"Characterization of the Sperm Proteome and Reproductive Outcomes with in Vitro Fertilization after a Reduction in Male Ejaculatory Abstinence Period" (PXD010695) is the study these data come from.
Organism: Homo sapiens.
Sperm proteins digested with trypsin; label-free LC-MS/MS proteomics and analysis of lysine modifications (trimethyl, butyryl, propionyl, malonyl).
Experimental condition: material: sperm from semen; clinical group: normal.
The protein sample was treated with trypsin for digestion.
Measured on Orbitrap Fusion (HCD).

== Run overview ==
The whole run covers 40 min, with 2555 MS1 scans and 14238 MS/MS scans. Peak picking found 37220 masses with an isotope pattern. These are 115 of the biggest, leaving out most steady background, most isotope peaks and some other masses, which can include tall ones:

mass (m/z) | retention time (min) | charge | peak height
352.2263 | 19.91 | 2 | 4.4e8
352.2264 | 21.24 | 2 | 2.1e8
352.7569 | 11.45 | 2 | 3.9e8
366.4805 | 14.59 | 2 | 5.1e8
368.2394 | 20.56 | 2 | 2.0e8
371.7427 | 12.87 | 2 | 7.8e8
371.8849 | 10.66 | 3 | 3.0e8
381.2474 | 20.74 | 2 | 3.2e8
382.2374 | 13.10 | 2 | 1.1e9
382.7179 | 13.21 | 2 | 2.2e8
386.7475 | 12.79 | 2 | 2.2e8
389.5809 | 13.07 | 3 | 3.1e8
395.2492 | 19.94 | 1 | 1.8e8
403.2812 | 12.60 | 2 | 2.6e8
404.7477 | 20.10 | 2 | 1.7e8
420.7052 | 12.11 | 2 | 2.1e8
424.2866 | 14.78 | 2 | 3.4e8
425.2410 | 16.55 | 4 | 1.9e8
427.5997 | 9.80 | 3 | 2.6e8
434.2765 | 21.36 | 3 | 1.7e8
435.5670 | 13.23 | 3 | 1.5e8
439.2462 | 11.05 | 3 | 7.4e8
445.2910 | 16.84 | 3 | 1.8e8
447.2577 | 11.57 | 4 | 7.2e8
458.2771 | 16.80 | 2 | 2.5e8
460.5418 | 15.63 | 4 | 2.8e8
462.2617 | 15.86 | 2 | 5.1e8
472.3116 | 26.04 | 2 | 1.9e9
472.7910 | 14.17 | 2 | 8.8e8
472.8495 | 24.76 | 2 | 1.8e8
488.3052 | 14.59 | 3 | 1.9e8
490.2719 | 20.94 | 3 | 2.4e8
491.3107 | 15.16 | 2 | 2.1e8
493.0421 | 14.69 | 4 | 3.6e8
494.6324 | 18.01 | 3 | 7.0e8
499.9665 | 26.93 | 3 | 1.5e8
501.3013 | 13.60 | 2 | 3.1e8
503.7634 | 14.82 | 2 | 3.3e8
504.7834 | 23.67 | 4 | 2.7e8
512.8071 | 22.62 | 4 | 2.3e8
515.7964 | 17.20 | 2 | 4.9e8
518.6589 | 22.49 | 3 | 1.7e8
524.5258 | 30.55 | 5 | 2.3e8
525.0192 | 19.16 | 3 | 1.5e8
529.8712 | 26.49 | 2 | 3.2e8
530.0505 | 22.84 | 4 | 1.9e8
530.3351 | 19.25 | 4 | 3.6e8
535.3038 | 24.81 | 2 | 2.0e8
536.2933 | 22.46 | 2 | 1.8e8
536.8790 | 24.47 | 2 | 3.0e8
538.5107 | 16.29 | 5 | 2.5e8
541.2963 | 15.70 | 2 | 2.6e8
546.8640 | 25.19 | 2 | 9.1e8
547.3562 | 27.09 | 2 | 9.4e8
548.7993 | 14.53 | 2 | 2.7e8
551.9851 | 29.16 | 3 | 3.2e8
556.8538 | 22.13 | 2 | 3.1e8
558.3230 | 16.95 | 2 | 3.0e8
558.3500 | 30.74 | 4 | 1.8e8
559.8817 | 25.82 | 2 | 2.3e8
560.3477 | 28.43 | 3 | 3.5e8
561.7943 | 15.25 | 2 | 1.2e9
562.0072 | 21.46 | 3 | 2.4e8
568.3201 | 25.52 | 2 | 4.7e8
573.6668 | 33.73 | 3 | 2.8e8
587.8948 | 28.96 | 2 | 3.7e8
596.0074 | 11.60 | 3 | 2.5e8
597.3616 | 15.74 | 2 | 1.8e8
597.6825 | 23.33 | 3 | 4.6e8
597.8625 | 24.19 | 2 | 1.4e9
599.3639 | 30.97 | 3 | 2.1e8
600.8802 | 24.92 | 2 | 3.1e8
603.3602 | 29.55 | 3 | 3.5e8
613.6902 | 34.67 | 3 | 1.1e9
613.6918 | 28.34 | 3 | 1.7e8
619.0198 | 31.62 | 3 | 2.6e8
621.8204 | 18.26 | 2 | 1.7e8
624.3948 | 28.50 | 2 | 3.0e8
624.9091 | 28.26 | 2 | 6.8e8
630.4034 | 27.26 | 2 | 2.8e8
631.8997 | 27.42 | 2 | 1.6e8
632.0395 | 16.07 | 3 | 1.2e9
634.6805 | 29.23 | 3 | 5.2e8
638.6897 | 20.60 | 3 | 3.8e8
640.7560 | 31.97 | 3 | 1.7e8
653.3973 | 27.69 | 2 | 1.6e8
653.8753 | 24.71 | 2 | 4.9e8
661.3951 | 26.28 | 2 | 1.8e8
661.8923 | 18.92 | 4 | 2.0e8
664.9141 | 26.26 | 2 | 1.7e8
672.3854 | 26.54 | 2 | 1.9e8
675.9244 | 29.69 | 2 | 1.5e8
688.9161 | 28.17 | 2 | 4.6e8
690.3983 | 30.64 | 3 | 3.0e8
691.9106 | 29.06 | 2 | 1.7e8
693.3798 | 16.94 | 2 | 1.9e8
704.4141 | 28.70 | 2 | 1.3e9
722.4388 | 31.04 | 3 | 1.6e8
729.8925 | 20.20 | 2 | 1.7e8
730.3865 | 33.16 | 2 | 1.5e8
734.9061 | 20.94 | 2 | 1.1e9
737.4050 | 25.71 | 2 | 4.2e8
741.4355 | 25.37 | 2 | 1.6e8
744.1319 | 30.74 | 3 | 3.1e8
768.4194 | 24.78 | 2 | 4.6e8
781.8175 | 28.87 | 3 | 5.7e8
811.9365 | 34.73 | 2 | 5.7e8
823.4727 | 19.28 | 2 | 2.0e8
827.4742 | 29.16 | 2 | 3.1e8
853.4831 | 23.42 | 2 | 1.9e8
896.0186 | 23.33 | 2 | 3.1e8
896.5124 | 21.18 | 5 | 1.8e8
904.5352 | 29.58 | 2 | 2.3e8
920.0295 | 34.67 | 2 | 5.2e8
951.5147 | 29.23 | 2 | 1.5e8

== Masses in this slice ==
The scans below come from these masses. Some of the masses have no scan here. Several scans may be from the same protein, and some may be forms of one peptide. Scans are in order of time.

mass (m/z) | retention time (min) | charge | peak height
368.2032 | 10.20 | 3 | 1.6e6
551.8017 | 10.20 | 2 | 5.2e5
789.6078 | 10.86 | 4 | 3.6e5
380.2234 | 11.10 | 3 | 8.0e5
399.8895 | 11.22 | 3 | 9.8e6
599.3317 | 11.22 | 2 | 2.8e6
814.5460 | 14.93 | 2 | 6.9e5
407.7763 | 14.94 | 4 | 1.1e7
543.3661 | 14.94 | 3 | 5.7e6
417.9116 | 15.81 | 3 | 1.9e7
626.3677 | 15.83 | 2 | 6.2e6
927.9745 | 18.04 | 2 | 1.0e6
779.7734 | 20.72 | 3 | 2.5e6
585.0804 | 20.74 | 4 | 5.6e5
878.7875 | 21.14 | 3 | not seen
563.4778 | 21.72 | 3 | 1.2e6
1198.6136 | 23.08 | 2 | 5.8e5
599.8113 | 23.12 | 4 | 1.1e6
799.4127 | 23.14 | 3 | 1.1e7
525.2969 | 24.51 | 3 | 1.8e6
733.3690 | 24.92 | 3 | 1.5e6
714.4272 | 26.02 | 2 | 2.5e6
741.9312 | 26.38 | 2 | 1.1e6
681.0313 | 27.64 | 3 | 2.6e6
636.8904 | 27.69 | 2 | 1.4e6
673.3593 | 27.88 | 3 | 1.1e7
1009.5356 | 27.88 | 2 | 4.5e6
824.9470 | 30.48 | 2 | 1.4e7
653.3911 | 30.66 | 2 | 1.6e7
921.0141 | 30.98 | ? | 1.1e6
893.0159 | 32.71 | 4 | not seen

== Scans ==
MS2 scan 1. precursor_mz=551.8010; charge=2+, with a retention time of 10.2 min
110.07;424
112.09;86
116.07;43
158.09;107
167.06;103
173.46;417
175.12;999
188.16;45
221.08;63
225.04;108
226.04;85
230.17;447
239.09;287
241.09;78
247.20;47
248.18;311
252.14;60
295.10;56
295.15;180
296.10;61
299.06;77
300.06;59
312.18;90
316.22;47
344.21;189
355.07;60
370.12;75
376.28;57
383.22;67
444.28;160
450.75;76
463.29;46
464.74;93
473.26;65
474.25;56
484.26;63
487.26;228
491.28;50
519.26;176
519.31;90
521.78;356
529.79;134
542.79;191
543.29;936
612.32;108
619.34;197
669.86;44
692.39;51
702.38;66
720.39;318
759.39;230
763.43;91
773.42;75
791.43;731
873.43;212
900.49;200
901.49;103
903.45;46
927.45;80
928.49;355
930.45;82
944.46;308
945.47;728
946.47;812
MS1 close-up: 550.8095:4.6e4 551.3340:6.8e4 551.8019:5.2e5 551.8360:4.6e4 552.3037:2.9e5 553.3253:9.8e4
Peptide: [TMT6plex]-NFQTAHR (confidence 99%)
Source protein: PC4 and SFRS1-interacting protein (PSIP1, O75475)
Assignments: 175.12 (y1), 312.18 (y2), 383.22 (y3), 484.26 (y4), 612.32 (y5), 759.39 (y6), 344.21 (b1), 491.28 (b2), 619.34 (b3), 720.39 (b4), 791.43 (b5), 928.49 (b6), 464.74 (b6(2+)), 158.09 (y1-NH3), 295.15 (y2-NH3), 474.25 (b2-NH3), 702.38 (b4-H2O), 773.42 (b5-H2O), 316.22 (a1), 463.29 (a2), 692.39 (a4), 763.43 (a5), 900.49 (a6), 542.79 (precursor-H2O(2+)), 543.29 (precursor-NH3(2+)), 110.07 (imm(H)), 112.09 (imm(R-NH3)), 230.17 (whole tag)

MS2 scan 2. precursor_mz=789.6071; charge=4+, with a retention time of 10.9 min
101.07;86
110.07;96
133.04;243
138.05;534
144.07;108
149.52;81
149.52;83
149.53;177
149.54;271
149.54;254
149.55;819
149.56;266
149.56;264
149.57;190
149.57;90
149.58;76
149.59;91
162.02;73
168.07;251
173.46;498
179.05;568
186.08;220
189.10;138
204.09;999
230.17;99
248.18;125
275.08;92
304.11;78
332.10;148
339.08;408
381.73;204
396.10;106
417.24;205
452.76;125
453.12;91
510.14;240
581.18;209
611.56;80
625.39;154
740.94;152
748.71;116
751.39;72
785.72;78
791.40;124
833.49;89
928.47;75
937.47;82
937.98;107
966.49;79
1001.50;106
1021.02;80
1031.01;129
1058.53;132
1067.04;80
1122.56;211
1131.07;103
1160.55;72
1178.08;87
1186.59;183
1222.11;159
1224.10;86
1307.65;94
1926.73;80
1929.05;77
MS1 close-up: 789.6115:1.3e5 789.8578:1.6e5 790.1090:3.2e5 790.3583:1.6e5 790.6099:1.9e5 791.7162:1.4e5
Peptide: no reliable match

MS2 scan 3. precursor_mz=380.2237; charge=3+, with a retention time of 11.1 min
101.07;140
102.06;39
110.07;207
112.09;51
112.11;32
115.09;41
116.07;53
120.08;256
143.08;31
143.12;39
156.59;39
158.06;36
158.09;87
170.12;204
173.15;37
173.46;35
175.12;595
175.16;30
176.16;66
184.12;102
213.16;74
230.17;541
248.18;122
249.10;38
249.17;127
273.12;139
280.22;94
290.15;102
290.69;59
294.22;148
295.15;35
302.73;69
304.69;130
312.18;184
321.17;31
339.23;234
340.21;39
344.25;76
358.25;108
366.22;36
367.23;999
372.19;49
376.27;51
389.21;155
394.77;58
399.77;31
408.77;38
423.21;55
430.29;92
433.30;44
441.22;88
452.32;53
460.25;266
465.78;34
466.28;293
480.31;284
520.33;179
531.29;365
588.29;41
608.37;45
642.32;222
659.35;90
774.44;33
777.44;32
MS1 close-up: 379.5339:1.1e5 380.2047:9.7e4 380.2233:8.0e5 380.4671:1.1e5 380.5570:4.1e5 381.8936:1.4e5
Peptide: [TMT6plex]-HLQAAVDR (confidence 99%)
Source protein: Protein bicaudal D homolog 2 (BICD2, Q8TD16)
Assignments: 175.12 (y1), 290.15 (y2), 389.21 (y3), 460.25 (y4), 531.29 (y5), 659.35 (y6), 367.23 (b1), 184.12 (b1(2+)), 480.31 (b2), 608.37 (b3), 304.69 (b3(2+)), 340.21 (b4(2+)), 158.09 (y1-NH3), 273.12 (y2-NH3), 372.19 (y3-NH3), 642.32 (y6-NH3), 321.17 (y6-H2O(2+)), 339.23 (a1), 452.32 (a2), 115.09 (int(AA-CO)), 143.08 (int(AA)), 101.07 (imm(Q)), 110.07 (imm(H)), 112.09 (imm(R-NH3)), 230.17 (whole tag)

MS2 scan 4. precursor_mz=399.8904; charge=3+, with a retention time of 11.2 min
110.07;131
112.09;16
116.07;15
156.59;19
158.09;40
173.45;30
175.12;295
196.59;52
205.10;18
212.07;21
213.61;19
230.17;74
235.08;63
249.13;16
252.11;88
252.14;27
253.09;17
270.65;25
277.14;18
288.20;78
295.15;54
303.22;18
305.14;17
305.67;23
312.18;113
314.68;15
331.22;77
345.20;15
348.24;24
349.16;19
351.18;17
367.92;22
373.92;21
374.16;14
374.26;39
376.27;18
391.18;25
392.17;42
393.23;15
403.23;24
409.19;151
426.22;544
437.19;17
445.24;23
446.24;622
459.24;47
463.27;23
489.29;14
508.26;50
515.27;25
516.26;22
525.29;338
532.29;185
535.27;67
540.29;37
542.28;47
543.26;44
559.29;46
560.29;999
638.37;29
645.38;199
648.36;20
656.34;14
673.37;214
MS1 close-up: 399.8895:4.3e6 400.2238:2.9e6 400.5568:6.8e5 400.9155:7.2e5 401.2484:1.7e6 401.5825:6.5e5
Peptide: [TMT6plex]-TDNLVNHR (confidence 99%)
Source protein: Sodium/potassium-transporting ATPase subunit alpha-4 (ATP1A4, Q13733)
Assignments: 175.12 (y1), 312.18 (y2), 156.59 (y2(2+)), 426.22 (y3), 213.61 (y3(2+)), 525.29 (y4), 638.37 (y5), 331.22 (b1), 446.24 (b2), 560.29 (b3), 673.37 (b4), 158.09 (y1-NH3), 295.15 (y2-NH3), 409.19 (y3-NH3), 205.10 (y3-NH3(2+)), 508.26 (y4-NH3), 542.28 (b3-H2O), 543.26 (b3-NH3), 656.34 (b4-NH3), 303.22 (a1), 532.29 (a3), 645.38 (a4), 252.11 (int(NH)), 351.18 (int(VNH)), 110.07 (imm(H)), 112.09 (imm(R-NH3)), 230.17 (whole tag)

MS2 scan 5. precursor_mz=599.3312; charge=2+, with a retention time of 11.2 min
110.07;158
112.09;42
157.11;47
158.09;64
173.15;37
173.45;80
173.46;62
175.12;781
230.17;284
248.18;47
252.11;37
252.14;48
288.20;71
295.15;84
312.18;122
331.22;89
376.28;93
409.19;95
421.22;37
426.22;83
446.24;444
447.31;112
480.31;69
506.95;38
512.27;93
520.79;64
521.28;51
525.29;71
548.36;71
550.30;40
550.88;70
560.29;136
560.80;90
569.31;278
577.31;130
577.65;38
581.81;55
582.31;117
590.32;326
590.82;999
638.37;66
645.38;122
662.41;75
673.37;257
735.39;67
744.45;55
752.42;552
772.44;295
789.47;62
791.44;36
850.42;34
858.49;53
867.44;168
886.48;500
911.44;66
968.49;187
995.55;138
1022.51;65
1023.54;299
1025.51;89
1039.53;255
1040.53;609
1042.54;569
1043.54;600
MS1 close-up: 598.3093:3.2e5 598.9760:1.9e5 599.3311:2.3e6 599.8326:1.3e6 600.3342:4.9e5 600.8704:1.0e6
The same neutral mass as scan 4, at another charge and at about the same time. The peaks in common include that scan's b2, b3, b4, y1, y2, y3, y4 and y5.
Peptide: [TMT6plex]-TDNLVNHR (confidence 99%)
Source protein: Sodium/potassium-transporting ATPase subunit alpha-4 (ATP1A4, Q13733)
Assignments: 175.12 (y1), 312.18 (y2), 426.22 (y3), 525.29 (y4), 638.37 (y5), 752.42 (y6), 867.44 (y7), 331.22 (b1), 446.24 (b2), 560.29 (b3), 673.37 (b4), 772.44 (b5), 886.48 (b6), 1023.54 (b7), 512.27 (b7(2+)), 157.11 (y1-H2O), 158.09 (y1-NH3), 295.15 (y2-NH3), 409.19 (y3-NH3), 735.39 (y6-NH3), 850.42 (y7-NH3), 645.38 (a4), 744.45 (a5), 858.49 (a6), 995.55 (a7), 590.32 (precursor-H2O(2+)), 590.82 (precursor-NH3(2+)), 252.11 (int(NH)), 110.07 (imm(H)), 112.09 (imm(R-NH3)), 230.17 (whole tag)
Looks chimeric with: [TMT6plex]-IHM[Oxidation]GSC[Carbamidomethyl]AENTAK[TMT6plex] (3+, m/z 598.31): 376.28 (y1), 447.31 (y2), 480.31 (b2), 548.36 (y3), 662.41 (y4), 791.44 (y5), 1022.51 (y7)

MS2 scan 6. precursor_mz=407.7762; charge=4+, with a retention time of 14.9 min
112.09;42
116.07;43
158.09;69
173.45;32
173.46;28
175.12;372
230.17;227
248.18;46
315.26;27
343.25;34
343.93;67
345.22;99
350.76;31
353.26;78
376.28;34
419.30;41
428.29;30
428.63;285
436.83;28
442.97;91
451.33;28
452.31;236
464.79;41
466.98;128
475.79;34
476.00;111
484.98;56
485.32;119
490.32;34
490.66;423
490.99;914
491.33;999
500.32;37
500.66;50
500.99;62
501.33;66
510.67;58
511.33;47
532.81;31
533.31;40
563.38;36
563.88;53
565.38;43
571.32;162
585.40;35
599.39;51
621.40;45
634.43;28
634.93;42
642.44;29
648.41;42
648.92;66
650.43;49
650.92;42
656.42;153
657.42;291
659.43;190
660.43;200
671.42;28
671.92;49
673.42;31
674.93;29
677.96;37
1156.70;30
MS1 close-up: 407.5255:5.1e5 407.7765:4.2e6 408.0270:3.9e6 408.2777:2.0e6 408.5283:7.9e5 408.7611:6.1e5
Peptide: [TMT6plex]-LK[TMT6plex]K[TMT6plex]PEAVR (confidence 99%)
Source protein: Protein SGT1 homolog (SUGT1, Q9Y2Z0)
Assignments: 175.12 (y1), 345.22 (y3), 571.32 (y5), 464.79 (y6(2+)), 343.25 (b1), 350.76 (b2(2+)), 353.26 (b3(3+)), 428.63 (b5(3+)), 677.96 (b6(2+)), 452.31 (b6(3+)), 158.09 (y1-NH3), 315.26 (a1), 112.09 (imm(R-NH3)), 230.17 (whole tag)

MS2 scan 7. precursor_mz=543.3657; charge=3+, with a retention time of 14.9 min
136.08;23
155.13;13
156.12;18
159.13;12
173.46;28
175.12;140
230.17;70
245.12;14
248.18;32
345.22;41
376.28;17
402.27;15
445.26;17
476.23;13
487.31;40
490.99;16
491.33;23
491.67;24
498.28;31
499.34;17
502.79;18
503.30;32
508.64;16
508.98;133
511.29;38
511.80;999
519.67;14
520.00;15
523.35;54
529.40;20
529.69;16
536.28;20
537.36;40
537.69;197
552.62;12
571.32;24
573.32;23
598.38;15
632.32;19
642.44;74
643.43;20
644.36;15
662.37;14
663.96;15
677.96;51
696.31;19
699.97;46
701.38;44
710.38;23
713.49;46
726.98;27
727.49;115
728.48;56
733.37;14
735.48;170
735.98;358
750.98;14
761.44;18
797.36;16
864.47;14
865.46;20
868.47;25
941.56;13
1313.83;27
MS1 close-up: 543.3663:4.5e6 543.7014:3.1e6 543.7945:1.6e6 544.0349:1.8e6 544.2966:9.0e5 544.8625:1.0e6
The same neutral mass as scan 6, in a different charge state and at about the same time. Shared peaks include that scan's b6(2+), y1, y3 and y5.
Peptide: [TMT6plex]-LK[TMT6plex]K[TMT6plex]PEAVR (confidence 98%)
Source protein: Protein SGT1 homolog (SUGT1, Q9Y2Z0)
Assignments: 175.12 (y1), 345.22 (y3), 571.32 (y5), 643.43 (y7(2+)), 642.44 (b5(2+)), 677.96 (b6(2+)), 727.49 (b7(2+)), 537.36 (precursor-H2O(3+)), 537.69 (precursor-NH3(3+)), 230.17 (whole tag)

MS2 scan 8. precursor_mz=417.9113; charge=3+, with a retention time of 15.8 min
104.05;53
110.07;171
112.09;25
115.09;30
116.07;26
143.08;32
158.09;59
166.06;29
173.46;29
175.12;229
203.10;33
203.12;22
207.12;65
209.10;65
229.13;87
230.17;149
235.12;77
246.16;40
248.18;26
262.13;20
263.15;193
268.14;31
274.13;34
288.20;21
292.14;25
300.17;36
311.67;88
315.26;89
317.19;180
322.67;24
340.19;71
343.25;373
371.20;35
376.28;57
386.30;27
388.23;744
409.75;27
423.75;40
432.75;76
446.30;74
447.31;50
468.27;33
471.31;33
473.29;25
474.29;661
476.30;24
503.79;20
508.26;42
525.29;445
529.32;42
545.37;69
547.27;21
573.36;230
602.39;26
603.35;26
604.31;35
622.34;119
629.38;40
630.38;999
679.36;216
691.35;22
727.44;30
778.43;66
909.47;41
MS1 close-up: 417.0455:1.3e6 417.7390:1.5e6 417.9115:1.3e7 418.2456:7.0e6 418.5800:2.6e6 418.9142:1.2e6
Peptide: [TMT6plex]-LMVGPHAAAR (confidence 99%)
Source protein: Cancer/testis antigen 47A (CT47A1, Q5JQC4)
Assignments: 175.12 (y1), 246.16 (y2), 317.19 (y3), 388.23 (y4), 525.29 (y5), 263.15 (y5(2+)), 622.34 (y6), 311.67 (y6(2+)), 679.36 (y7), 340.19 (y7(2+)), 778.43 (y8), 909.47 (y9), 343.25 (b1), 474.29 (b2), 573.36 (b3), 630.38 (b4), 727.44 (b5), 432.75 (b6(2+)), 468.27 (b7(2+)), 503.79 (b8(2+)), 158.09 (y1-NH3), 229.13 (y2-NH3), 300.17 (y3-NH3), 371.20 (y4-NH3), 508.26 (y5-NH3), 423.75 (b6-H2O(2+)), 315.26 (a1), 446.30 (a2), 545.37 (a3), 602.39 (a4), 115.09 (int(AA-CO)), 143.08 (int(AA)), 207.12 (int(PH-CO)), 209.10 (int(HA)), 235.12 (int(PH)), 292.14 (int(GPH)), 104.05 (imm(M)), 110.07 (imm(H)), 112.09 (imm(R-NH3)), 230.17 (whole tag)

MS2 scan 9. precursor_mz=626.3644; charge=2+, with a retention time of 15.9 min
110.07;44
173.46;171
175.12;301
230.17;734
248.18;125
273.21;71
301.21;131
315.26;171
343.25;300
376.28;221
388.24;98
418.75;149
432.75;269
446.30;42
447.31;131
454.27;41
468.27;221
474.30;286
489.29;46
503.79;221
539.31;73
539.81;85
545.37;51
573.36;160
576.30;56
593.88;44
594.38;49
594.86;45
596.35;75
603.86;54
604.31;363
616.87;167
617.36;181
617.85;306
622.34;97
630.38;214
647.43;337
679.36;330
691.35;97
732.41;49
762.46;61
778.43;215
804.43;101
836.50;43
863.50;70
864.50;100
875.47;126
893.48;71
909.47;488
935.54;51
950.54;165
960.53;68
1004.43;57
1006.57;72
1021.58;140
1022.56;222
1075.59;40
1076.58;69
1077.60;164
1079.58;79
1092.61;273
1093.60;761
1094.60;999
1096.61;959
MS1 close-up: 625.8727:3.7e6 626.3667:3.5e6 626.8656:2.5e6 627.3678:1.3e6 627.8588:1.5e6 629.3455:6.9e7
Same neutral mass as scan 8, in a different charge state and at about the same time. The peaks in common include scan 8's b6(2+), b7(2+), b8(2+), y1, y6, y7, y8 and y9.
Peptide: [TMT6plex]-LMVGPHAAAR (confidence 99%)
Source protein: Cancer/testis antigen 47A (CT47A1, Q5JQC4)
Assignments: 175.12 (y1), 622.34 (y6), 679.36 (y7), 778.43 (y8), 909.47 (y9), 343.25 (b1), 474.30 (b2), 573.36 (b3), 630.38 (b4), 864.50 (b6), 432.75 (b6(2+)), 935.54 (b7), 468.27 (b7(2+)), 1006.57 (b8), 503.79 (b8(2+)), 1077.60 (b9), 539.31 (b9(2+)), 315.26 (a1), 446.30 (a2), 545.37 (a3), 836.50 (a6), 617.36 (precursor-H2O(2+)), 617.85 (precursor-NH3(2+)), 110.07 (imm(H)), 230.17 (whole tag), 539.81 (b9(2+) M+1)

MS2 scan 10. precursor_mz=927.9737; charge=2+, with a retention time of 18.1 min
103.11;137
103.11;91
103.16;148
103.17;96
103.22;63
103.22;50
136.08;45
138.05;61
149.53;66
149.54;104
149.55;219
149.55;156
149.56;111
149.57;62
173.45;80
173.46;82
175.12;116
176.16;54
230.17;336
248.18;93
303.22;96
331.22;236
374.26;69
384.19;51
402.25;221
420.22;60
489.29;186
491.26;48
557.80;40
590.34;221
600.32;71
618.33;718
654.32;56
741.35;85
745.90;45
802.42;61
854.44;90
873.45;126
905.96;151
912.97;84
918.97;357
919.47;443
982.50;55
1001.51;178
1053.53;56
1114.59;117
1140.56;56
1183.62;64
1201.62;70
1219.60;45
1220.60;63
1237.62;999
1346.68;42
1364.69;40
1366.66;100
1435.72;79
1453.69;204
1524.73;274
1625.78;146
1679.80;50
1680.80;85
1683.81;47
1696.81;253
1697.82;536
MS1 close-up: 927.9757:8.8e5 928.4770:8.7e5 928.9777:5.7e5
Peptide: [TMT6plex]-TASEPSAQLSYASTGR (confidence 99%)
Source protein: Exocyst complex component 4 (EXOC4, Q96A65)
Assignments: 175.12 (y1), 420.22 (y4), 491.26 (y5), 654.32 (y6), 741.35 (y7), 854.44 (y8), 982.50 (y9), 1053.53 (y10), 1140.56 (y11), 1237.62 (y12), 1366.66 (y13), 1453.69 (y14), 1524.73 (y15), 331.22 (b1), 402.25 (b2), 489.29 (b3), 618.33 (b4), 802.42 (b6), 873.45 (b7), 1001.51 (b8), 1114.59 (b9), 1201.62 (b10), 1364.69 (b11), 1435.72 (b12), 1219.60 (y12-H2O), 600.32 (b4-H2O), 1183.62 (b10-H2O), 1346.68 (b11-H2O), 303.22 (a1), 374.26 (a2), 590.34 (a4), 918.97 (precursor-H2O(2+)), 384.19 (int(PSAQ)), 136.08 (imm(Y)), 230.17 (whole tag), 919.47 (precursor-H2O(2+) M+1), 1220.60 (y12-H2O M+1)

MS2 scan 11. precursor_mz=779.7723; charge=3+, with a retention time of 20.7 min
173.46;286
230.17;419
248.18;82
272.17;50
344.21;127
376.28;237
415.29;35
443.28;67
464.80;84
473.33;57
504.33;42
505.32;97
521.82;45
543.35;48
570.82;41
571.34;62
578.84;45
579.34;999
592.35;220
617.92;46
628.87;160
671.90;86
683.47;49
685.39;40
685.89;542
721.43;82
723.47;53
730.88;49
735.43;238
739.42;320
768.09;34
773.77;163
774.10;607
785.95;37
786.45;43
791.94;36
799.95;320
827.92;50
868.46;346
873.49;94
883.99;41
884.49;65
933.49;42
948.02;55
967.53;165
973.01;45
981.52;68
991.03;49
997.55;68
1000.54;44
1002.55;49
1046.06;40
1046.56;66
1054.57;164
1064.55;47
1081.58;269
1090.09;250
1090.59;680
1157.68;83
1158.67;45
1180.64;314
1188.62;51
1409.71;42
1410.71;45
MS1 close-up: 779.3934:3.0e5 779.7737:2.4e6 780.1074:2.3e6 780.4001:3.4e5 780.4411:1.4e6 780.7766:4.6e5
Peptide: [TMT6plex]-NVQK[TMT6plex]NDVNVEFSEK[TMT6plex] (confidence 99%)
Source protein: Protein SGT1 homolog (SUGT1, Q9Y2Z0)
Assignments: 376.28 (y1), 505.32 (y2), 592.35 (y3), 739.42 (y4), 868.46 (y5), 967.53 (y6), 1081.58 (y7), 1180.64 (y8), 1409.71 (y10), 883.99 (y11(2+)), 948.02 (y12(2+)), 997.55 (y13(2+)), 344.21 (b1), 443.28 (b2), 571.34 (b3), 464.80 (b4(2+)), 521.82 (b5(2+)), 1157.68 (b6), 579.34 (b6(2+)), 628.87 (b7(2+)), 685.89 (b8(2+)), 735.43 (b9(2+)), 799.95 (b10(2+)), 873.49 (b11(2+)), 981.52 (b13(2+)), 1064.55 (y7-NH3), 570.82 (b6-NH3(2+)), 973.01 (b13-NH3(2+)), 415.29 (a2), 543.35 (a3), 773.77 (precursor-H2O(3+)), 774.10 (precursor-NH3(3+)), 230.17 (whole tag), 884.49 (y11(2+) M+1), 1410.71 (y10 M+1)

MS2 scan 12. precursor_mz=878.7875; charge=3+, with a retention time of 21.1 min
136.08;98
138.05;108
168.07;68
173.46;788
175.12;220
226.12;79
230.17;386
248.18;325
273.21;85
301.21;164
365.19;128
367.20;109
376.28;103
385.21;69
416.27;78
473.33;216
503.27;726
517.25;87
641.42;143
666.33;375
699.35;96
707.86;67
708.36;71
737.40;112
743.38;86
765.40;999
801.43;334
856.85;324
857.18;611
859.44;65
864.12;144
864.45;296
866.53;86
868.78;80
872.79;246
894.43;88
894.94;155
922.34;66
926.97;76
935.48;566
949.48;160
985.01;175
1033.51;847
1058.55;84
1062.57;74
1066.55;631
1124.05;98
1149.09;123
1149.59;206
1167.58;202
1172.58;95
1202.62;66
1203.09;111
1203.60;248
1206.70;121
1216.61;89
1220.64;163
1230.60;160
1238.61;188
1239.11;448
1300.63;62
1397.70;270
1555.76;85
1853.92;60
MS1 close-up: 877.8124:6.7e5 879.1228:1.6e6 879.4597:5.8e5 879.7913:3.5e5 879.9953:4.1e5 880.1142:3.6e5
Peptide: [TMT6plex]-ASDYVPSLSAPQRPPGTTQNYR (confidence 99%)
Source protein: Tektin bundle-interacting protein 1 (TEKTIP1, A6NCJ1)
Assignments: 175.12 (y1), 1033.51 (y9), 517.25 (y9(2+)), 707.86 (y12(2+)), 743.38 (y13(2+)), 935.48 (y17(2+)), 985.01 (y18(2+)), 1066.55 (y19(2+)), 1124.05 (y20(2+)), 1167.58 (y21(2+)), 301.21 (b1), 503.27 (b3), 666.33 (b4), 765.40 (b5), 949.48 (b7), 1062.57 (b8), 1149.59 (b9), 1220.64 (b10), 801.43 (b13(2+)), 1149.09 (b20(2+)), 1172.58 (y10-NH3), 1300.63 (y11-NH3), 1397.70 (y12-NH3), 699.35 (y12-NH3(2+)), 1555.76 (y14-NH3), 926.97 (y17-NH3(2+)), 1202.62 (b10-H2O), 273.21 (a1), 737.40 (a5), 872.79 (precursor-H2O(3+)), 226.12 (int(PQ)), 385.21 (int(PSLS)), 136.08 (imm(Y)), 230.17 (whole tag), 708.36 (y12(2+) M+1)

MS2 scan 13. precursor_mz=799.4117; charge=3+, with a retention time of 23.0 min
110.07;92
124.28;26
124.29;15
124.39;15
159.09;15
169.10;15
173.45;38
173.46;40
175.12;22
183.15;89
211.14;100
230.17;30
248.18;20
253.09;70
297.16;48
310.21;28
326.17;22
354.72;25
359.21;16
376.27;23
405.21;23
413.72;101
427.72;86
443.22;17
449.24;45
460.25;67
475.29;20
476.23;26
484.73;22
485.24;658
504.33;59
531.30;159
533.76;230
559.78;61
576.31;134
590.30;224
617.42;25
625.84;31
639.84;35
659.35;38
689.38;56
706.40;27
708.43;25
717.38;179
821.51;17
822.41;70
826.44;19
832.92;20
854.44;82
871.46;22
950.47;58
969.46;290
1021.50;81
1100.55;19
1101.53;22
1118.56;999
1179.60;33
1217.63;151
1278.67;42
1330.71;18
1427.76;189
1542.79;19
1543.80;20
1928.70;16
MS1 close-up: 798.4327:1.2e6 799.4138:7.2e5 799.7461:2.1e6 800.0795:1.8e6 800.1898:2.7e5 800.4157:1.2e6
Peptide: [TMT6plex]-ETAWHDPIVPAQYQAPSTR (confidence 99%)
Source protein: Tektin bundle-interacting protein 1 (TEKTIP1, A6NCJ1)
Assignments: 175.12 (y1), 659.35 (y6), 822.41 (y7), 950.47 (y8), 1021.50 (y9), 1118.56 (y10), 559.78 (y10(2+)), 1217.63 (y11), 1330.71 (y12), 1427.76 (y13), 1542.79 (y14), 359.21 (b1), 531.30 (b3), 717.38 (b4), 854.44 (b5), 427.72 (b5(2+)), 969.46 (b6), 485.24 (b6(2+)), 533.76 (b7(2+)), 1179.60 (b8), 590.30 (b8(2+)), 1278.67 (b9), 639.84 (b9(2+)), 443.22 (y4-NH3), 1100.55 (y10-H2O), 1101.53 (y10-NH3), 476.23 (b6-H2O(2+)), 689.38 (a4), 826.44 (a5), 169.10 (int(PA)), 183.15 (int(PI-CO)), 211.14 (int(PI)), 253.09 (int(HD)), 297.16 (int(PAQ)), 310.21 (int(PIV)), 326.17 (int(DPI)), 110.07 (imm(H)), 159.09 (imm(W)), 230.17 (whole tag), 1543.80 (y14 M+1)

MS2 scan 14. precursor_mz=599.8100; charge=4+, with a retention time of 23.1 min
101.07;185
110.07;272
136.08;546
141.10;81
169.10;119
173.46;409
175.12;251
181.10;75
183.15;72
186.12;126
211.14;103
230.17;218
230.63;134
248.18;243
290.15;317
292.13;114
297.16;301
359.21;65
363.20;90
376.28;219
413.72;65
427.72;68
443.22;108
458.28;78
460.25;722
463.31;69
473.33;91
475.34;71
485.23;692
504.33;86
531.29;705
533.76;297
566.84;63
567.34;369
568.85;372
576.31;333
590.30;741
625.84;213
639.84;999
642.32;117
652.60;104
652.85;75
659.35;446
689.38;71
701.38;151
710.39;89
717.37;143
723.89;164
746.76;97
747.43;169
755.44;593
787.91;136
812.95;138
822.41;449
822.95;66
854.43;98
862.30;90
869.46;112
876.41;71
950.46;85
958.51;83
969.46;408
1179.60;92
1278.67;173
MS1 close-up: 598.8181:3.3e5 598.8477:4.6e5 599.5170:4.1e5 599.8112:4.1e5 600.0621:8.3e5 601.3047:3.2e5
Same neutral mass as scan 13, at another charge and at about the same time. The peaks in common include that scan's b8, b8(2+), b9, b9(2+), y1, y6, y7 and y8.
Peptide: [TMT6plex]-ETAWHDPIVPAQYQAPSTR (confidence 99%)
Source protein: Tektin bundle-interacting protein 1 (TEKTIP1, A6NCJ1)
Assignments: 175.12 (y1), 363.20 (y3), 230.63 (y4(2+)), 659.35 (y6), 822.41 (y7), 950.46 (y8), 359.21 (b1), 717.37 (b4), 854.43 (b5), 427.72 (b5(2+)), 969.46 (b6), 485.23 (b6(2+)), 533.76 (b7(2+)), 1179.60 (b8), 590.30 (b8(2+)), 1278.67 (b9), 639.84 (b9(2+)), 723.89 (b11(2+)), 787.91 (b12(2+)), 443.22 (y4-NH3), 642.32 (y6-NH3), 689.38 (a4), 141.10 (int(PA-CO)), 169.10 (int(PA)), 183.15 (int(PI-CO)), 211.14 (int(PI)), 292.13 (int(QY)), 297.16 (int(PAQ)), 101.07 (imm(Q)), 110.07 (imm(H)), 136.08 (imm(Y)), 230.17 (whole tag)

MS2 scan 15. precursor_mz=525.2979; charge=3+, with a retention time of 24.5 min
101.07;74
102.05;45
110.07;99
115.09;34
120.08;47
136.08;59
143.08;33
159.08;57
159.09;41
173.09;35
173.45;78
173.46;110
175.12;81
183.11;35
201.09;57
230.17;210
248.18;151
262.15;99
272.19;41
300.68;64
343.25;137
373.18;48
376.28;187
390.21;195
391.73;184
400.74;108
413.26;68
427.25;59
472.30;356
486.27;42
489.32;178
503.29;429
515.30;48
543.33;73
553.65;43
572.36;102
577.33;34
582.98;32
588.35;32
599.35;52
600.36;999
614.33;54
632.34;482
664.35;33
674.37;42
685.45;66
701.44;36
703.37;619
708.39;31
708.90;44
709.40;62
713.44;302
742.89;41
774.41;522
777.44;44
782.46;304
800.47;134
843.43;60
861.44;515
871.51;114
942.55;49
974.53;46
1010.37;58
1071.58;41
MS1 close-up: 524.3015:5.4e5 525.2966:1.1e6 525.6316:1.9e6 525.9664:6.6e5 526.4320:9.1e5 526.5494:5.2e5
Peptide: [TMT6plex]-LEQLSAAELQSR (confidence 99%)
Source protein: Protein adenylyltransferase SelO, mitochondrial (SELENOO, Q9BVL4)
Assignments: 175.12 (y1), 262.15 (y2), 390.21 (y3), 503.29 (y4), 632.34 (y5), 703.37 (y6), 774.41 (y7), 861.44 (y8), 974.53 (y9), 343.25 (b1), 472.30 (b2), 600.36 (b3), 713.44 (b4), 800.47 (b5), 871.51 (b6), 942.55 (b7), 1071.58 (b8), 373.18 (y3-NH3), 486.27 (y4-NH3), 614.33 (y5-H2O), 843.43 (y8-H2O), 782.46 (b5-H2O), 572.36 (a3), 685.45 (a4), 115.09 (int(AA-CO)), 143.08 (int(AA)), 159.08 (int(SA)), 173.09 (int(AE-CO)), 201.09 (int(AE)), 101.07 (imm(Q)), 102.05 (imm(E)), 230.17 (whole tag)

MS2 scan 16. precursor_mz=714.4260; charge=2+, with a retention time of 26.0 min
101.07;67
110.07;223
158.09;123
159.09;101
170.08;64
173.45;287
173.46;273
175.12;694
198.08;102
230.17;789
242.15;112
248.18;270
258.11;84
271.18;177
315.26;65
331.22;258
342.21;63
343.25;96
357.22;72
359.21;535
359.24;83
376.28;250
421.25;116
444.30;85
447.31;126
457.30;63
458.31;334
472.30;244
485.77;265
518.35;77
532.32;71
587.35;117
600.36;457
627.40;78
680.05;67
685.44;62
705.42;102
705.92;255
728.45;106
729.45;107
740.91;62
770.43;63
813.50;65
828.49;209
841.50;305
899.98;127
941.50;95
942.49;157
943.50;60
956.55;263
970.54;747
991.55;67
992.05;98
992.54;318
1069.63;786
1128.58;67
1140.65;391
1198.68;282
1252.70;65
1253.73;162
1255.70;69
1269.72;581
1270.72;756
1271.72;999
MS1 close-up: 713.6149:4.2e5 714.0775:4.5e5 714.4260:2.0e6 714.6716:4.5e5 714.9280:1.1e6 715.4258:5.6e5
Peptide: [TMT6plex]-ELQLQEVALR (confidence 99%)
Source protein: DDB1- and CUL4-associated factor 1 (DCAF1, Q9Y4B6)
Assignments: 175.12 (y1), 359.24 (y3), 458.31 (y4), 587.35 (y5), 828.49 (y7), 956.55 (y8), 359.21 (b1), 472.30 (b2), 600.36 (b3), 841.50 (b5), 970.54 (b6), 1140.65 (b8), 1253.73 (b9), 158.09 (y1-NH3), 271.18 (y2-NH3), 342.21 (y3-NH3), 331.22 (a1), 444.30 (a2), 813.50 (a5), 705.42 (precursor-H2O(2+)), 705.92 (precursor-NH3(2+)), 242.15 (int(LQ)), 258.11 (int(QE)), 101.07 (imm(Q)), 230.17 (whole tag)

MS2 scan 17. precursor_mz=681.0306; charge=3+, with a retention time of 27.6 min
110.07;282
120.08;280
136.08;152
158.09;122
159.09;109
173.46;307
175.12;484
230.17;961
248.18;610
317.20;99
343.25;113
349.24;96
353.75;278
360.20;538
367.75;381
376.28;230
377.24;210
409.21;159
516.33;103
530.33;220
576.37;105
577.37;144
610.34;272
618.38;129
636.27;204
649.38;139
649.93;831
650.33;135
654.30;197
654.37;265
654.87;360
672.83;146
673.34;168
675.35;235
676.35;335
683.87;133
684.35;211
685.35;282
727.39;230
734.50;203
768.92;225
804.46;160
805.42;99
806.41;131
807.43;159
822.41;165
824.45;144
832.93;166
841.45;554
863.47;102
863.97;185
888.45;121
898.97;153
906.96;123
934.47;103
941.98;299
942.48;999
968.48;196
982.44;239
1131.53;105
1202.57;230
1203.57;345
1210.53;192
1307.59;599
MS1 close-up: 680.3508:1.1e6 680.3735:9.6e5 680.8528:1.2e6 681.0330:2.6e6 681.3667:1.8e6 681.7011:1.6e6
Peptide: [TMT6plex]-FK[TMT6plex]PPMC[Carbamidomethyl]FSLDNAR (confidence 99%)
Source protein: 5-phosphohydroxy-L-lysine phospho-lyase (PHYKPL, Q8IUZ5)
Assignments: 175.12 (y1), 360.20 (y3), 822.41 (y7), 982.44 (y8), 1210.53 (y10), 1307.59 (y11), 654.30 (y11(2+)), 832.93 (y12(2+)), 377.24 (b1), 734.50 (b2), 367.75 (b2(2+)), 530.33 (b5(2+)), 610.34 (b6(2+)), 683.87 (b7(2+)), 727.39 (b8(2+)), 841.45 (b10(2+)), 158.09 (y1-NH3), 349.24 (a1), 120.08 (imm(F)), 230.17 (whole tag)

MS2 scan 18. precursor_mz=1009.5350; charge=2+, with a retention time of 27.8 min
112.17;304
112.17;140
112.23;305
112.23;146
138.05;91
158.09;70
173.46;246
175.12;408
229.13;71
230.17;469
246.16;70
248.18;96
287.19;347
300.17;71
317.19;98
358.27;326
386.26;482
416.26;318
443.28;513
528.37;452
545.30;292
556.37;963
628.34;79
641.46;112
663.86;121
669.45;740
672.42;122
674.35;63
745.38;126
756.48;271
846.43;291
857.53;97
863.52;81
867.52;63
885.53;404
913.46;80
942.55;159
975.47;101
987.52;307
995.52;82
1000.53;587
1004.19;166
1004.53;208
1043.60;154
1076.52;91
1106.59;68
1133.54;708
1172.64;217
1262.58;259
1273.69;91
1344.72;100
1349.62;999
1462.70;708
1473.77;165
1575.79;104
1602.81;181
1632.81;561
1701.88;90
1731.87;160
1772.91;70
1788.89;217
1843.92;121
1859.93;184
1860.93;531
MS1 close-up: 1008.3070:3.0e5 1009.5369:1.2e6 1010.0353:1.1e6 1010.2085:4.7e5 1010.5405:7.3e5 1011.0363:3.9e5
Peptide: [TMT6plex]-GVGIISEGTETAEEVAAR (confidence 99%)
Source protein: Sodium/potassium-transporting ATPase subunit alpha-4 (ATP1A4, Q13733)
Assignments: 175.12 (y1), 246.16 (y2), 317.19 (y3), 416.26 (y4), 545.30 (y5), 674.35 (y6), 745.38 (y7), 846.43 (y8), 975.47 (y9), 1076.52 (y10), 1133.54 (y11), 1262.58 (y12), 1349.62 (y13), 1462.70 (y14), 1575.79 (y15), 1632.81 (y16), 1731.87 (y17), 287.19 (b1), 386.26 (b2), 443.28 (b3), 556.37 (b4), 669.45 (b5), 756.48 (b6), 885.53 (b7), 942.55 (b8), 1043.60 (b9), 1172.64 (b10), 1273.69 (b11), 1344.72 (b12), 1473.77 (b13), 1602.81 (b14), 1701.88 (b15), 1772.91 (b16), 158.09 (y1-NH3), 229.13 (y2-NH3), 300.17 (y3-NH3), 867.52 (b7-H2O), 358.27 (a2), 528.37 (a4), 641.46 (a5), 857.53 (a7), 1000.53 (precursor-H2O(2+)), 230.17 (whole tag)

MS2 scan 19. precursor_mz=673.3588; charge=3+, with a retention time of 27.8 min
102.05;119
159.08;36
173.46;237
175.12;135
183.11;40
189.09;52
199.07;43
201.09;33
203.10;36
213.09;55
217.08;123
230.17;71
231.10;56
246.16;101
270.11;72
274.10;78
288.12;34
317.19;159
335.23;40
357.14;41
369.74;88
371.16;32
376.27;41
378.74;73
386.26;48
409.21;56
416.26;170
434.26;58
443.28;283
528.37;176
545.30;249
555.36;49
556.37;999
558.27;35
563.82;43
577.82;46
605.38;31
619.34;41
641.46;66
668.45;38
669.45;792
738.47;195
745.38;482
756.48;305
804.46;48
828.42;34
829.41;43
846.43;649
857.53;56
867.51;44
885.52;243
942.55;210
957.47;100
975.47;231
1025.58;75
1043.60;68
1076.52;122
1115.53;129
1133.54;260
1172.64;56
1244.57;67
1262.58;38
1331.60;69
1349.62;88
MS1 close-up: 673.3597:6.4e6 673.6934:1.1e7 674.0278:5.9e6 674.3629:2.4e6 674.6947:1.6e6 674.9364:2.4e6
The same neutral mass as scan 18, at another charge and at about the same time. The peaks in common include that scan's y5, y7, y8, y9, y10, y11, y12 and y13.
Peptide: [TMT6plex]-GVGIISEGTETAEEVAAR (confidence 99%)
Source protein: Sodium/potassium-transporting ATPase subunit alpha-4 (ATP1A4, Q13733)
Assignments: 175.12 (y1), 246.16 (y2), 317.19 (y3), 416.26 (y4), 545.30 (y5), 745.38 (y7), 846.43 (y8), 975.47 (y9), 1076.52 (y10), 1133.54 (y11), 1262.58 (y12), 1349.62 (y13), 386.26 (b2), 443.28 (b3), 556.37 (b4), 669.45 (b5), 756.48 (b6), 885.52 (b7), 942.55 (b8), 1043.60 (b9), 1172.64 (b10), 828.42 (y8-H2O), 829.41 (y8-NH3), 957.47 (y9-H2O), 1115.53 (y11-H2O), 558.27 (y11-H2O(2+)), 1244.57 (y12-H2O), 1331.60 (y13-H2O), 738.47 (b6-H2O), 867.51 (b7-H2O), 1025.58 (b9-H2O), 528.37 (a4), 641.46 (a5), 857.53 (a7), 159.08 (int(GT)), 189.09 (int(SE-CO)), 199.07 (int(SE-H2O)), 201.09 (int(AE)), 203.10 (int(TE-CO)), 213.09 (int(TE-H2O)), 217.08 (int(SE)), 231.10 (int(TE)), 270.11 (int(EGT-H2O)), 274.10 (int(SEG)), 288.12 (int(EGT)), 102.05 (imm(E)), 230.17 (whole tag)

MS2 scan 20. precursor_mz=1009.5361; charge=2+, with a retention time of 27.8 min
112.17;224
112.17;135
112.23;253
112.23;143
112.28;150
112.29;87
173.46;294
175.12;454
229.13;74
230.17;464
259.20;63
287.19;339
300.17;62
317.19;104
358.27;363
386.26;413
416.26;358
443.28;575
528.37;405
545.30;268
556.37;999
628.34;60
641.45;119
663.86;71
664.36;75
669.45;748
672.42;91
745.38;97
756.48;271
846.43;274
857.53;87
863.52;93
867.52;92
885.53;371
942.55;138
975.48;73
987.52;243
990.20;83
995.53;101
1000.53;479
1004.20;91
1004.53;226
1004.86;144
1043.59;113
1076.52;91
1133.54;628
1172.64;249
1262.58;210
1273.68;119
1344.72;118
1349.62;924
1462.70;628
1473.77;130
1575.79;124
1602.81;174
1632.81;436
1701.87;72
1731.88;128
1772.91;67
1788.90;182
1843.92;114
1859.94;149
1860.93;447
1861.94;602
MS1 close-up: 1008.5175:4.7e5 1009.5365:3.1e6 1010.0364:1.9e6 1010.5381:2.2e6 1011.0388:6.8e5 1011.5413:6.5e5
The same precursor as scan 18 and at about the same time. The peaks in common include scan 18's y10, y11, y12, y13, y14, y15, y16 and y17.
Peptide: [TMT6plex]-GVGIISEGTETAEEVAAR (confidence 99%)
Source protein: Sodium/potassium-transporting ATPase subunit alpha-4 (ATP1A4, Q13733)
Assignments: 175.12 (y1), 317.19 (y3), 416.26 (y4), 545.30 (y5), 745.38 (y7), 846.43 (y8), 975.48 (y9), 1076.52 (y10), 1133.54 (y11), 1262.58 (y12), 1349.62 (y13), 1462.70 (y14), 1575.79 (y15), 1632.81 (y16), 1731.88 (y17), 287.19 (b1), 386.26 (b2), 443.28 (b3), 556.37 (b4), 669.45 (b5), 756.48 (b6), 885.53 (b7), 942.55 (b8), 1043.59 (b9), 1172.64 (b10), 1273.68 (b11), 1344.72 (b12), 1473.77 (b13), 1602.81 (b14), 1701.87 (b15), 1772.91 (b16), 229.13 (y2-NH3), 300.17 (y3-NH3), 867.52 (b7-H2O), 259.20 (a1), 358.27 (a2), 528.37 (a4), 641.45 (a5), 857.53 (a7), 1000.53 (precursor-H2O(2+)), 230.17 (whole tag)

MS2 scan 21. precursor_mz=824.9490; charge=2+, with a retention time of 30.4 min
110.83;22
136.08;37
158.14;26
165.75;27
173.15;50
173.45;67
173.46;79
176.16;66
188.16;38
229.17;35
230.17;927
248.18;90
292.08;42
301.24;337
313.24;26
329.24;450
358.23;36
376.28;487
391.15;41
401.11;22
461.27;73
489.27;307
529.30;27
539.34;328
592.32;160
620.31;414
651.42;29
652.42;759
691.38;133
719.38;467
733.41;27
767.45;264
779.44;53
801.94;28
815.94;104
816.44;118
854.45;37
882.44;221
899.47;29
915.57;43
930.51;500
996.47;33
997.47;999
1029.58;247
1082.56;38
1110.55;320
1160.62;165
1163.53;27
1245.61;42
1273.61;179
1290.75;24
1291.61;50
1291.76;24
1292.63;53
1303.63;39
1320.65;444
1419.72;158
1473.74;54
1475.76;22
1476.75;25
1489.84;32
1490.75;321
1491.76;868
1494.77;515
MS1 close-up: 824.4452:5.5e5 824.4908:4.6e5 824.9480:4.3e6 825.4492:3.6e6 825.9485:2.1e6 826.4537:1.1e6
Peptide: [TMT6plex]-VC[Carbamidomethyl]MVYDLYK[TMT6plex] (confidence 99%)
Source protein: Bifunctional purine biosynthesis protein ATIC (ATIC, P31939)
Assignments: 376.28 (y1), 539.34 (y2), 652.42 (y3), 767.45 (y4), 930.51 (y5), 1029.58 (y6), 1160.62 (y7), 1320.65 (y8), 329.24 (b1), 489.27 (b2), 620.31 (b3), 719.38 (b4), 882.44 (b5), 997.47 (b6), 1110.55 (b7), 1273.61 (b8), 1303.63 (y8-NH3), 301.24 (a1), 461.27 (a2), 592.32 (a3), 691.38 (a4), 854.45 (a5), 1082.56 (a7), 815.94 (precursor-H2O(2+)), 816.44 (precursor-NH3(2+)), 292.08 (int(C[Carbamidomethyl]M)), 391.15 (int(C[Carbamidomethyl]MV)), 136.08 (imm(Y)), 230.17 (whole tag)

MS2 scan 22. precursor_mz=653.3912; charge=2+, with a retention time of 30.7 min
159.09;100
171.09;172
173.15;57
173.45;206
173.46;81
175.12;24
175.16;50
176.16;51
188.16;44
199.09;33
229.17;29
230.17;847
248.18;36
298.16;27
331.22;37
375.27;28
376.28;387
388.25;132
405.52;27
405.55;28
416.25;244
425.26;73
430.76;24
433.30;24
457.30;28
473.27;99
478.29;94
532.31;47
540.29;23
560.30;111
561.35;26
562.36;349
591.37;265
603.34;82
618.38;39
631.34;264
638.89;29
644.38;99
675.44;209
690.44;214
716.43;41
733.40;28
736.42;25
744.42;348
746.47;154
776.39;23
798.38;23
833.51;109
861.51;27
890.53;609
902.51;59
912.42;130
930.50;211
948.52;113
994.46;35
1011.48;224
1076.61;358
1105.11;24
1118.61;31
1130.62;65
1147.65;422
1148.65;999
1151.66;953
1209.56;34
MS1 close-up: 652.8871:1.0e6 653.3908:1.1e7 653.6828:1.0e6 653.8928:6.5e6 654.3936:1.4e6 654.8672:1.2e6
Peptide: [TMT6plex]-WGSALWK[TMT6plex] (confidence 99%)
Source protein: Tektin bundle-interacting protein 1 (TEKTIP1, A6NCJ1)
Assignments: 376.28 (y1), 562.36 (y2), 675.44 (y3), 746.47 (y4), 833.51 (y5), 890.53 (y6), 416.25 (b1), 473.27 (b2), 560.30 (b3), 631.34 (b4), 744.42 (b5), 930.50 (b6), 388.25 (a1), 532.31 (a3), 603.34 (a4), 716.43 (a5), 902.51 (a6), 644.38 (precursor-H2O(2+)), 159.09 (imm(W)), 230.17 (whole tag)

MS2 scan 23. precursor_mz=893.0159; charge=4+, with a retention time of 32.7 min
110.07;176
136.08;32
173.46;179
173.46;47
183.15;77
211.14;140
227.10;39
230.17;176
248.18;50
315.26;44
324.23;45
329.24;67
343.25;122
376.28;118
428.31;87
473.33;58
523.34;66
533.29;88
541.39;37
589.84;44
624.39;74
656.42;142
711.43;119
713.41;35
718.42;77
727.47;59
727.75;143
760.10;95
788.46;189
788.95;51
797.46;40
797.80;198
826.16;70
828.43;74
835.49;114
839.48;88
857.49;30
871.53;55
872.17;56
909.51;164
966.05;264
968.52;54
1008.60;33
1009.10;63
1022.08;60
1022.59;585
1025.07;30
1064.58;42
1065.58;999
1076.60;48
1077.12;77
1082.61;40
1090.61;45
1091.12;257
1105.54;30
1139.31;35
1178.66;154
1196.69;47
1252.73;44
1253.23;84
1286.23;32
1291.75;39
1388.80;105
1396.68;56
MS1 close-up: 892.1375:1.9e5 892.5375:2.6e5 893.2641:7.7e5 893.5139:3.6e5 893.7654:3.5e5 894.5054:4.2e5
Peptide: [TMT6plex]-LPSGEDYNLK[TMT6plex]LELLHPIIPEQSTFK[TMT6plex] (confidence 99%)
Source protein: Protein SGT1 homolog (SUGT1, Q9Y2Z0)
Assignments: 376.28 (y1), 523.34 (y2), 624.39 (y3), 711.43 (y4), 839.48 (y5), 968.52 (y6), 1065.58 (y7), 533.29 (y7(2+)), 1178.66 (y8), 589.84 (y8(2+)), 1291.75 (y9), 1388.80 (y10), 343.25 (b1), 828.43 (b6), 1105.54 (b8), 909.51 (b12(2+)), 966.05 (b13(2+)), 1022.59 (b14(2+)), 1091.12 (b15(2+)), 727.75 (b15(3+)), 760.10 (b16(3+)), 797.80 (b17(3+)), 1252.73 (b18(2+)), 835.49 (b18(3+)), 1082.61 (b15-NH3(2+)), 315.26 (a1), 183.15 (int(PI-CO)), 211.14 (int(PI)), 227.10 (int(PE)), 324.23 (int(PII)), 110.07 (imm(H)), 136.08 (imm(Y)), 230.17 (whole tag), 1253.23 (b18(2+) M+1)

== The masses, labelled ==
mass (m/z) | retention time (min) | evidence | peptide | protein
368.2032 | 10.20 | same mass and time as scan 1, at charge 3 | [TMT6plex]-NFQTAHR | PSIP1
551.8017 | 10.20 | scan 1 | [TMT6plex]-NFQTAHR | PSIP1
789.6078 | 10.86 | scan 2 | unlabelled | -
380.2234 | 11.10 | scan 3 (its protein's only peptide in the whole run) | [TMT6plex]-HLQAAVDR | BICD2 (rests on one peptide)
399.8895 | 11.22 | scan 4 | [TMT6plex]-TDNLVNHR | ATP1A4
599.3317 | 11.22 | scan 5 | [TMT6plex]-TDNLVNHR | ATP1A4
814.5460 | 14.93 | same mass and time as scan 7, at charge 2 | [TMT6plex]-LK[TMT6plex]K[TMT6plex]PEAVR | SUGT1
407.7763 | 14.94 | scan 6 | [TMT6plex]-LK[TMT6plex]K[TMT6plex]PEAVR | SUGT1
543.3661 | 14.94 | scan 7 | [TMT6plex]-LK[TMT6plex]K[TMT6plex]PEAVR | SUGT1
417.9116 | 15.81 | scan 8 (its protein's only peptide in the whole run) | [TMT6plex]-LMVGPHAAAR | CT47A1 (rests on one peptide)
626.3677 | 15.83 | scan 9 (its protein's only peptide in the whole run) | [TMT6plex]-LMVGPHAAAR | CT47A1 (rests on one peptide)
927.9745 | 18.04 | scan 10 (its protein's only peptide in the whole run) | [TMT6plex]-TASEPSAQLSYASTGR | EXOC4 (rests on one peptide)
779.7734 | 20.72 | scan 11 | [TMT6plex]-NVQK[TMT6plex]NDVNVEFSEK[TMT6plex] | SUGT1
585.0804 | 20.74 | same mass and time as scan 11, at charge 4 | [TMT6plex]-NVQK[TMT6plex]NDVNVEFSEK[TMT6plex] | SUGT1
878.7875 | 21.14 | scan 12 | [TMT6plex]-ASDYVPSLSAPQRPPGTTQNYR | TEKTIP1
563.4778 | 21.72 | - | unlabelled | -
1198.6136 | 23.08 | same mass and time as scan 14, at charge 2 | [TMT6plex]-ETAWHDPIVPAQYQAPSTR | TEKTIP1
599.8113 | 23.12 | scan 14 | [TMT6plex]-ETAWHDPIVPAQYQAPSTR | TEKTIP1
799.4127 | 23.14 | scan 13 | [TMT6plex]-ETAWHDPIVPAQYQAPSTR | TEKTIP1
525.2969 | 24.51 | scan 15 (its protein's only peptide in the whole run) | [TMT6plex]-LEQLSAAELQSR | SELENOO (rests on one peptide)
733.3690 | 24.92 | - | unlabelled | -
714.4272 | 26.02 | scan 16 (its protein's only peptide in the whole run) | [TMT6plex]-ELQLQEVALR | DCAF1 (rests on one peptide)
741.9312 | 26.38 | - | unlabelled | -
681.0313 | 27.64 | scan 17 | [TMT6plex]-FK[TMT6plex]PPMC[Carbamidomethyl]FSLDNAR | PHYKPL
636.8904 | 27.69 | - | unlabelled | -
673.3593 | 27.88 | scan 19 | [TMT6plex]-GVGIISEGTETAEEVAAR | ATP1A4
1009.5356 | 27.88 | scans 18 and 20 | [TMT6plex]-GVGIISEGTETAEEVAAR | ATP1A4
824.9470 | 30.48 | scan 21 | [TMT6plex]-VC[Carbamidomethyl]MVYDLYK[TMT6plex] | ATIC
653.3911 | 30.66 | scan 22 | [TMT6plex]-WGSALWK[TMT6plex] | TEKTIP1
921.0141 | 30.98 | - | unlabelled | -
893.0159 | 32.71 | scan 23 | [TMT6plex]-LPSGEDYNLK[TMT6plex]LELLHPIIPEQSTFK[TMT6plex] | SUGT1

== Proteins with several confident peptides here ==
- Scans 4, 5, 18, 19 and 20: 2 peptides of Sodium/potassium-transporting ATPase subunit alpha-4 (ATP1A4, Q13733). These scans cover residues 636-653 and 847-854 of its 1029 residues.
- Scans 6, 7, 11 and 23: 3 peptides of Protein SGT1 homolog (SUGT1, Q9Y2Z0). These scans cover residues 191-204, 212-236 and 246-253 of its 365 residues.
- Scans 12, 13, 14 and 22: 3 peptides of Tektin bundle-interacting protein 1 (TEKTIP1, A6NCJ1). These scans cover residues 115-140 and 164-185 of its 209 residues.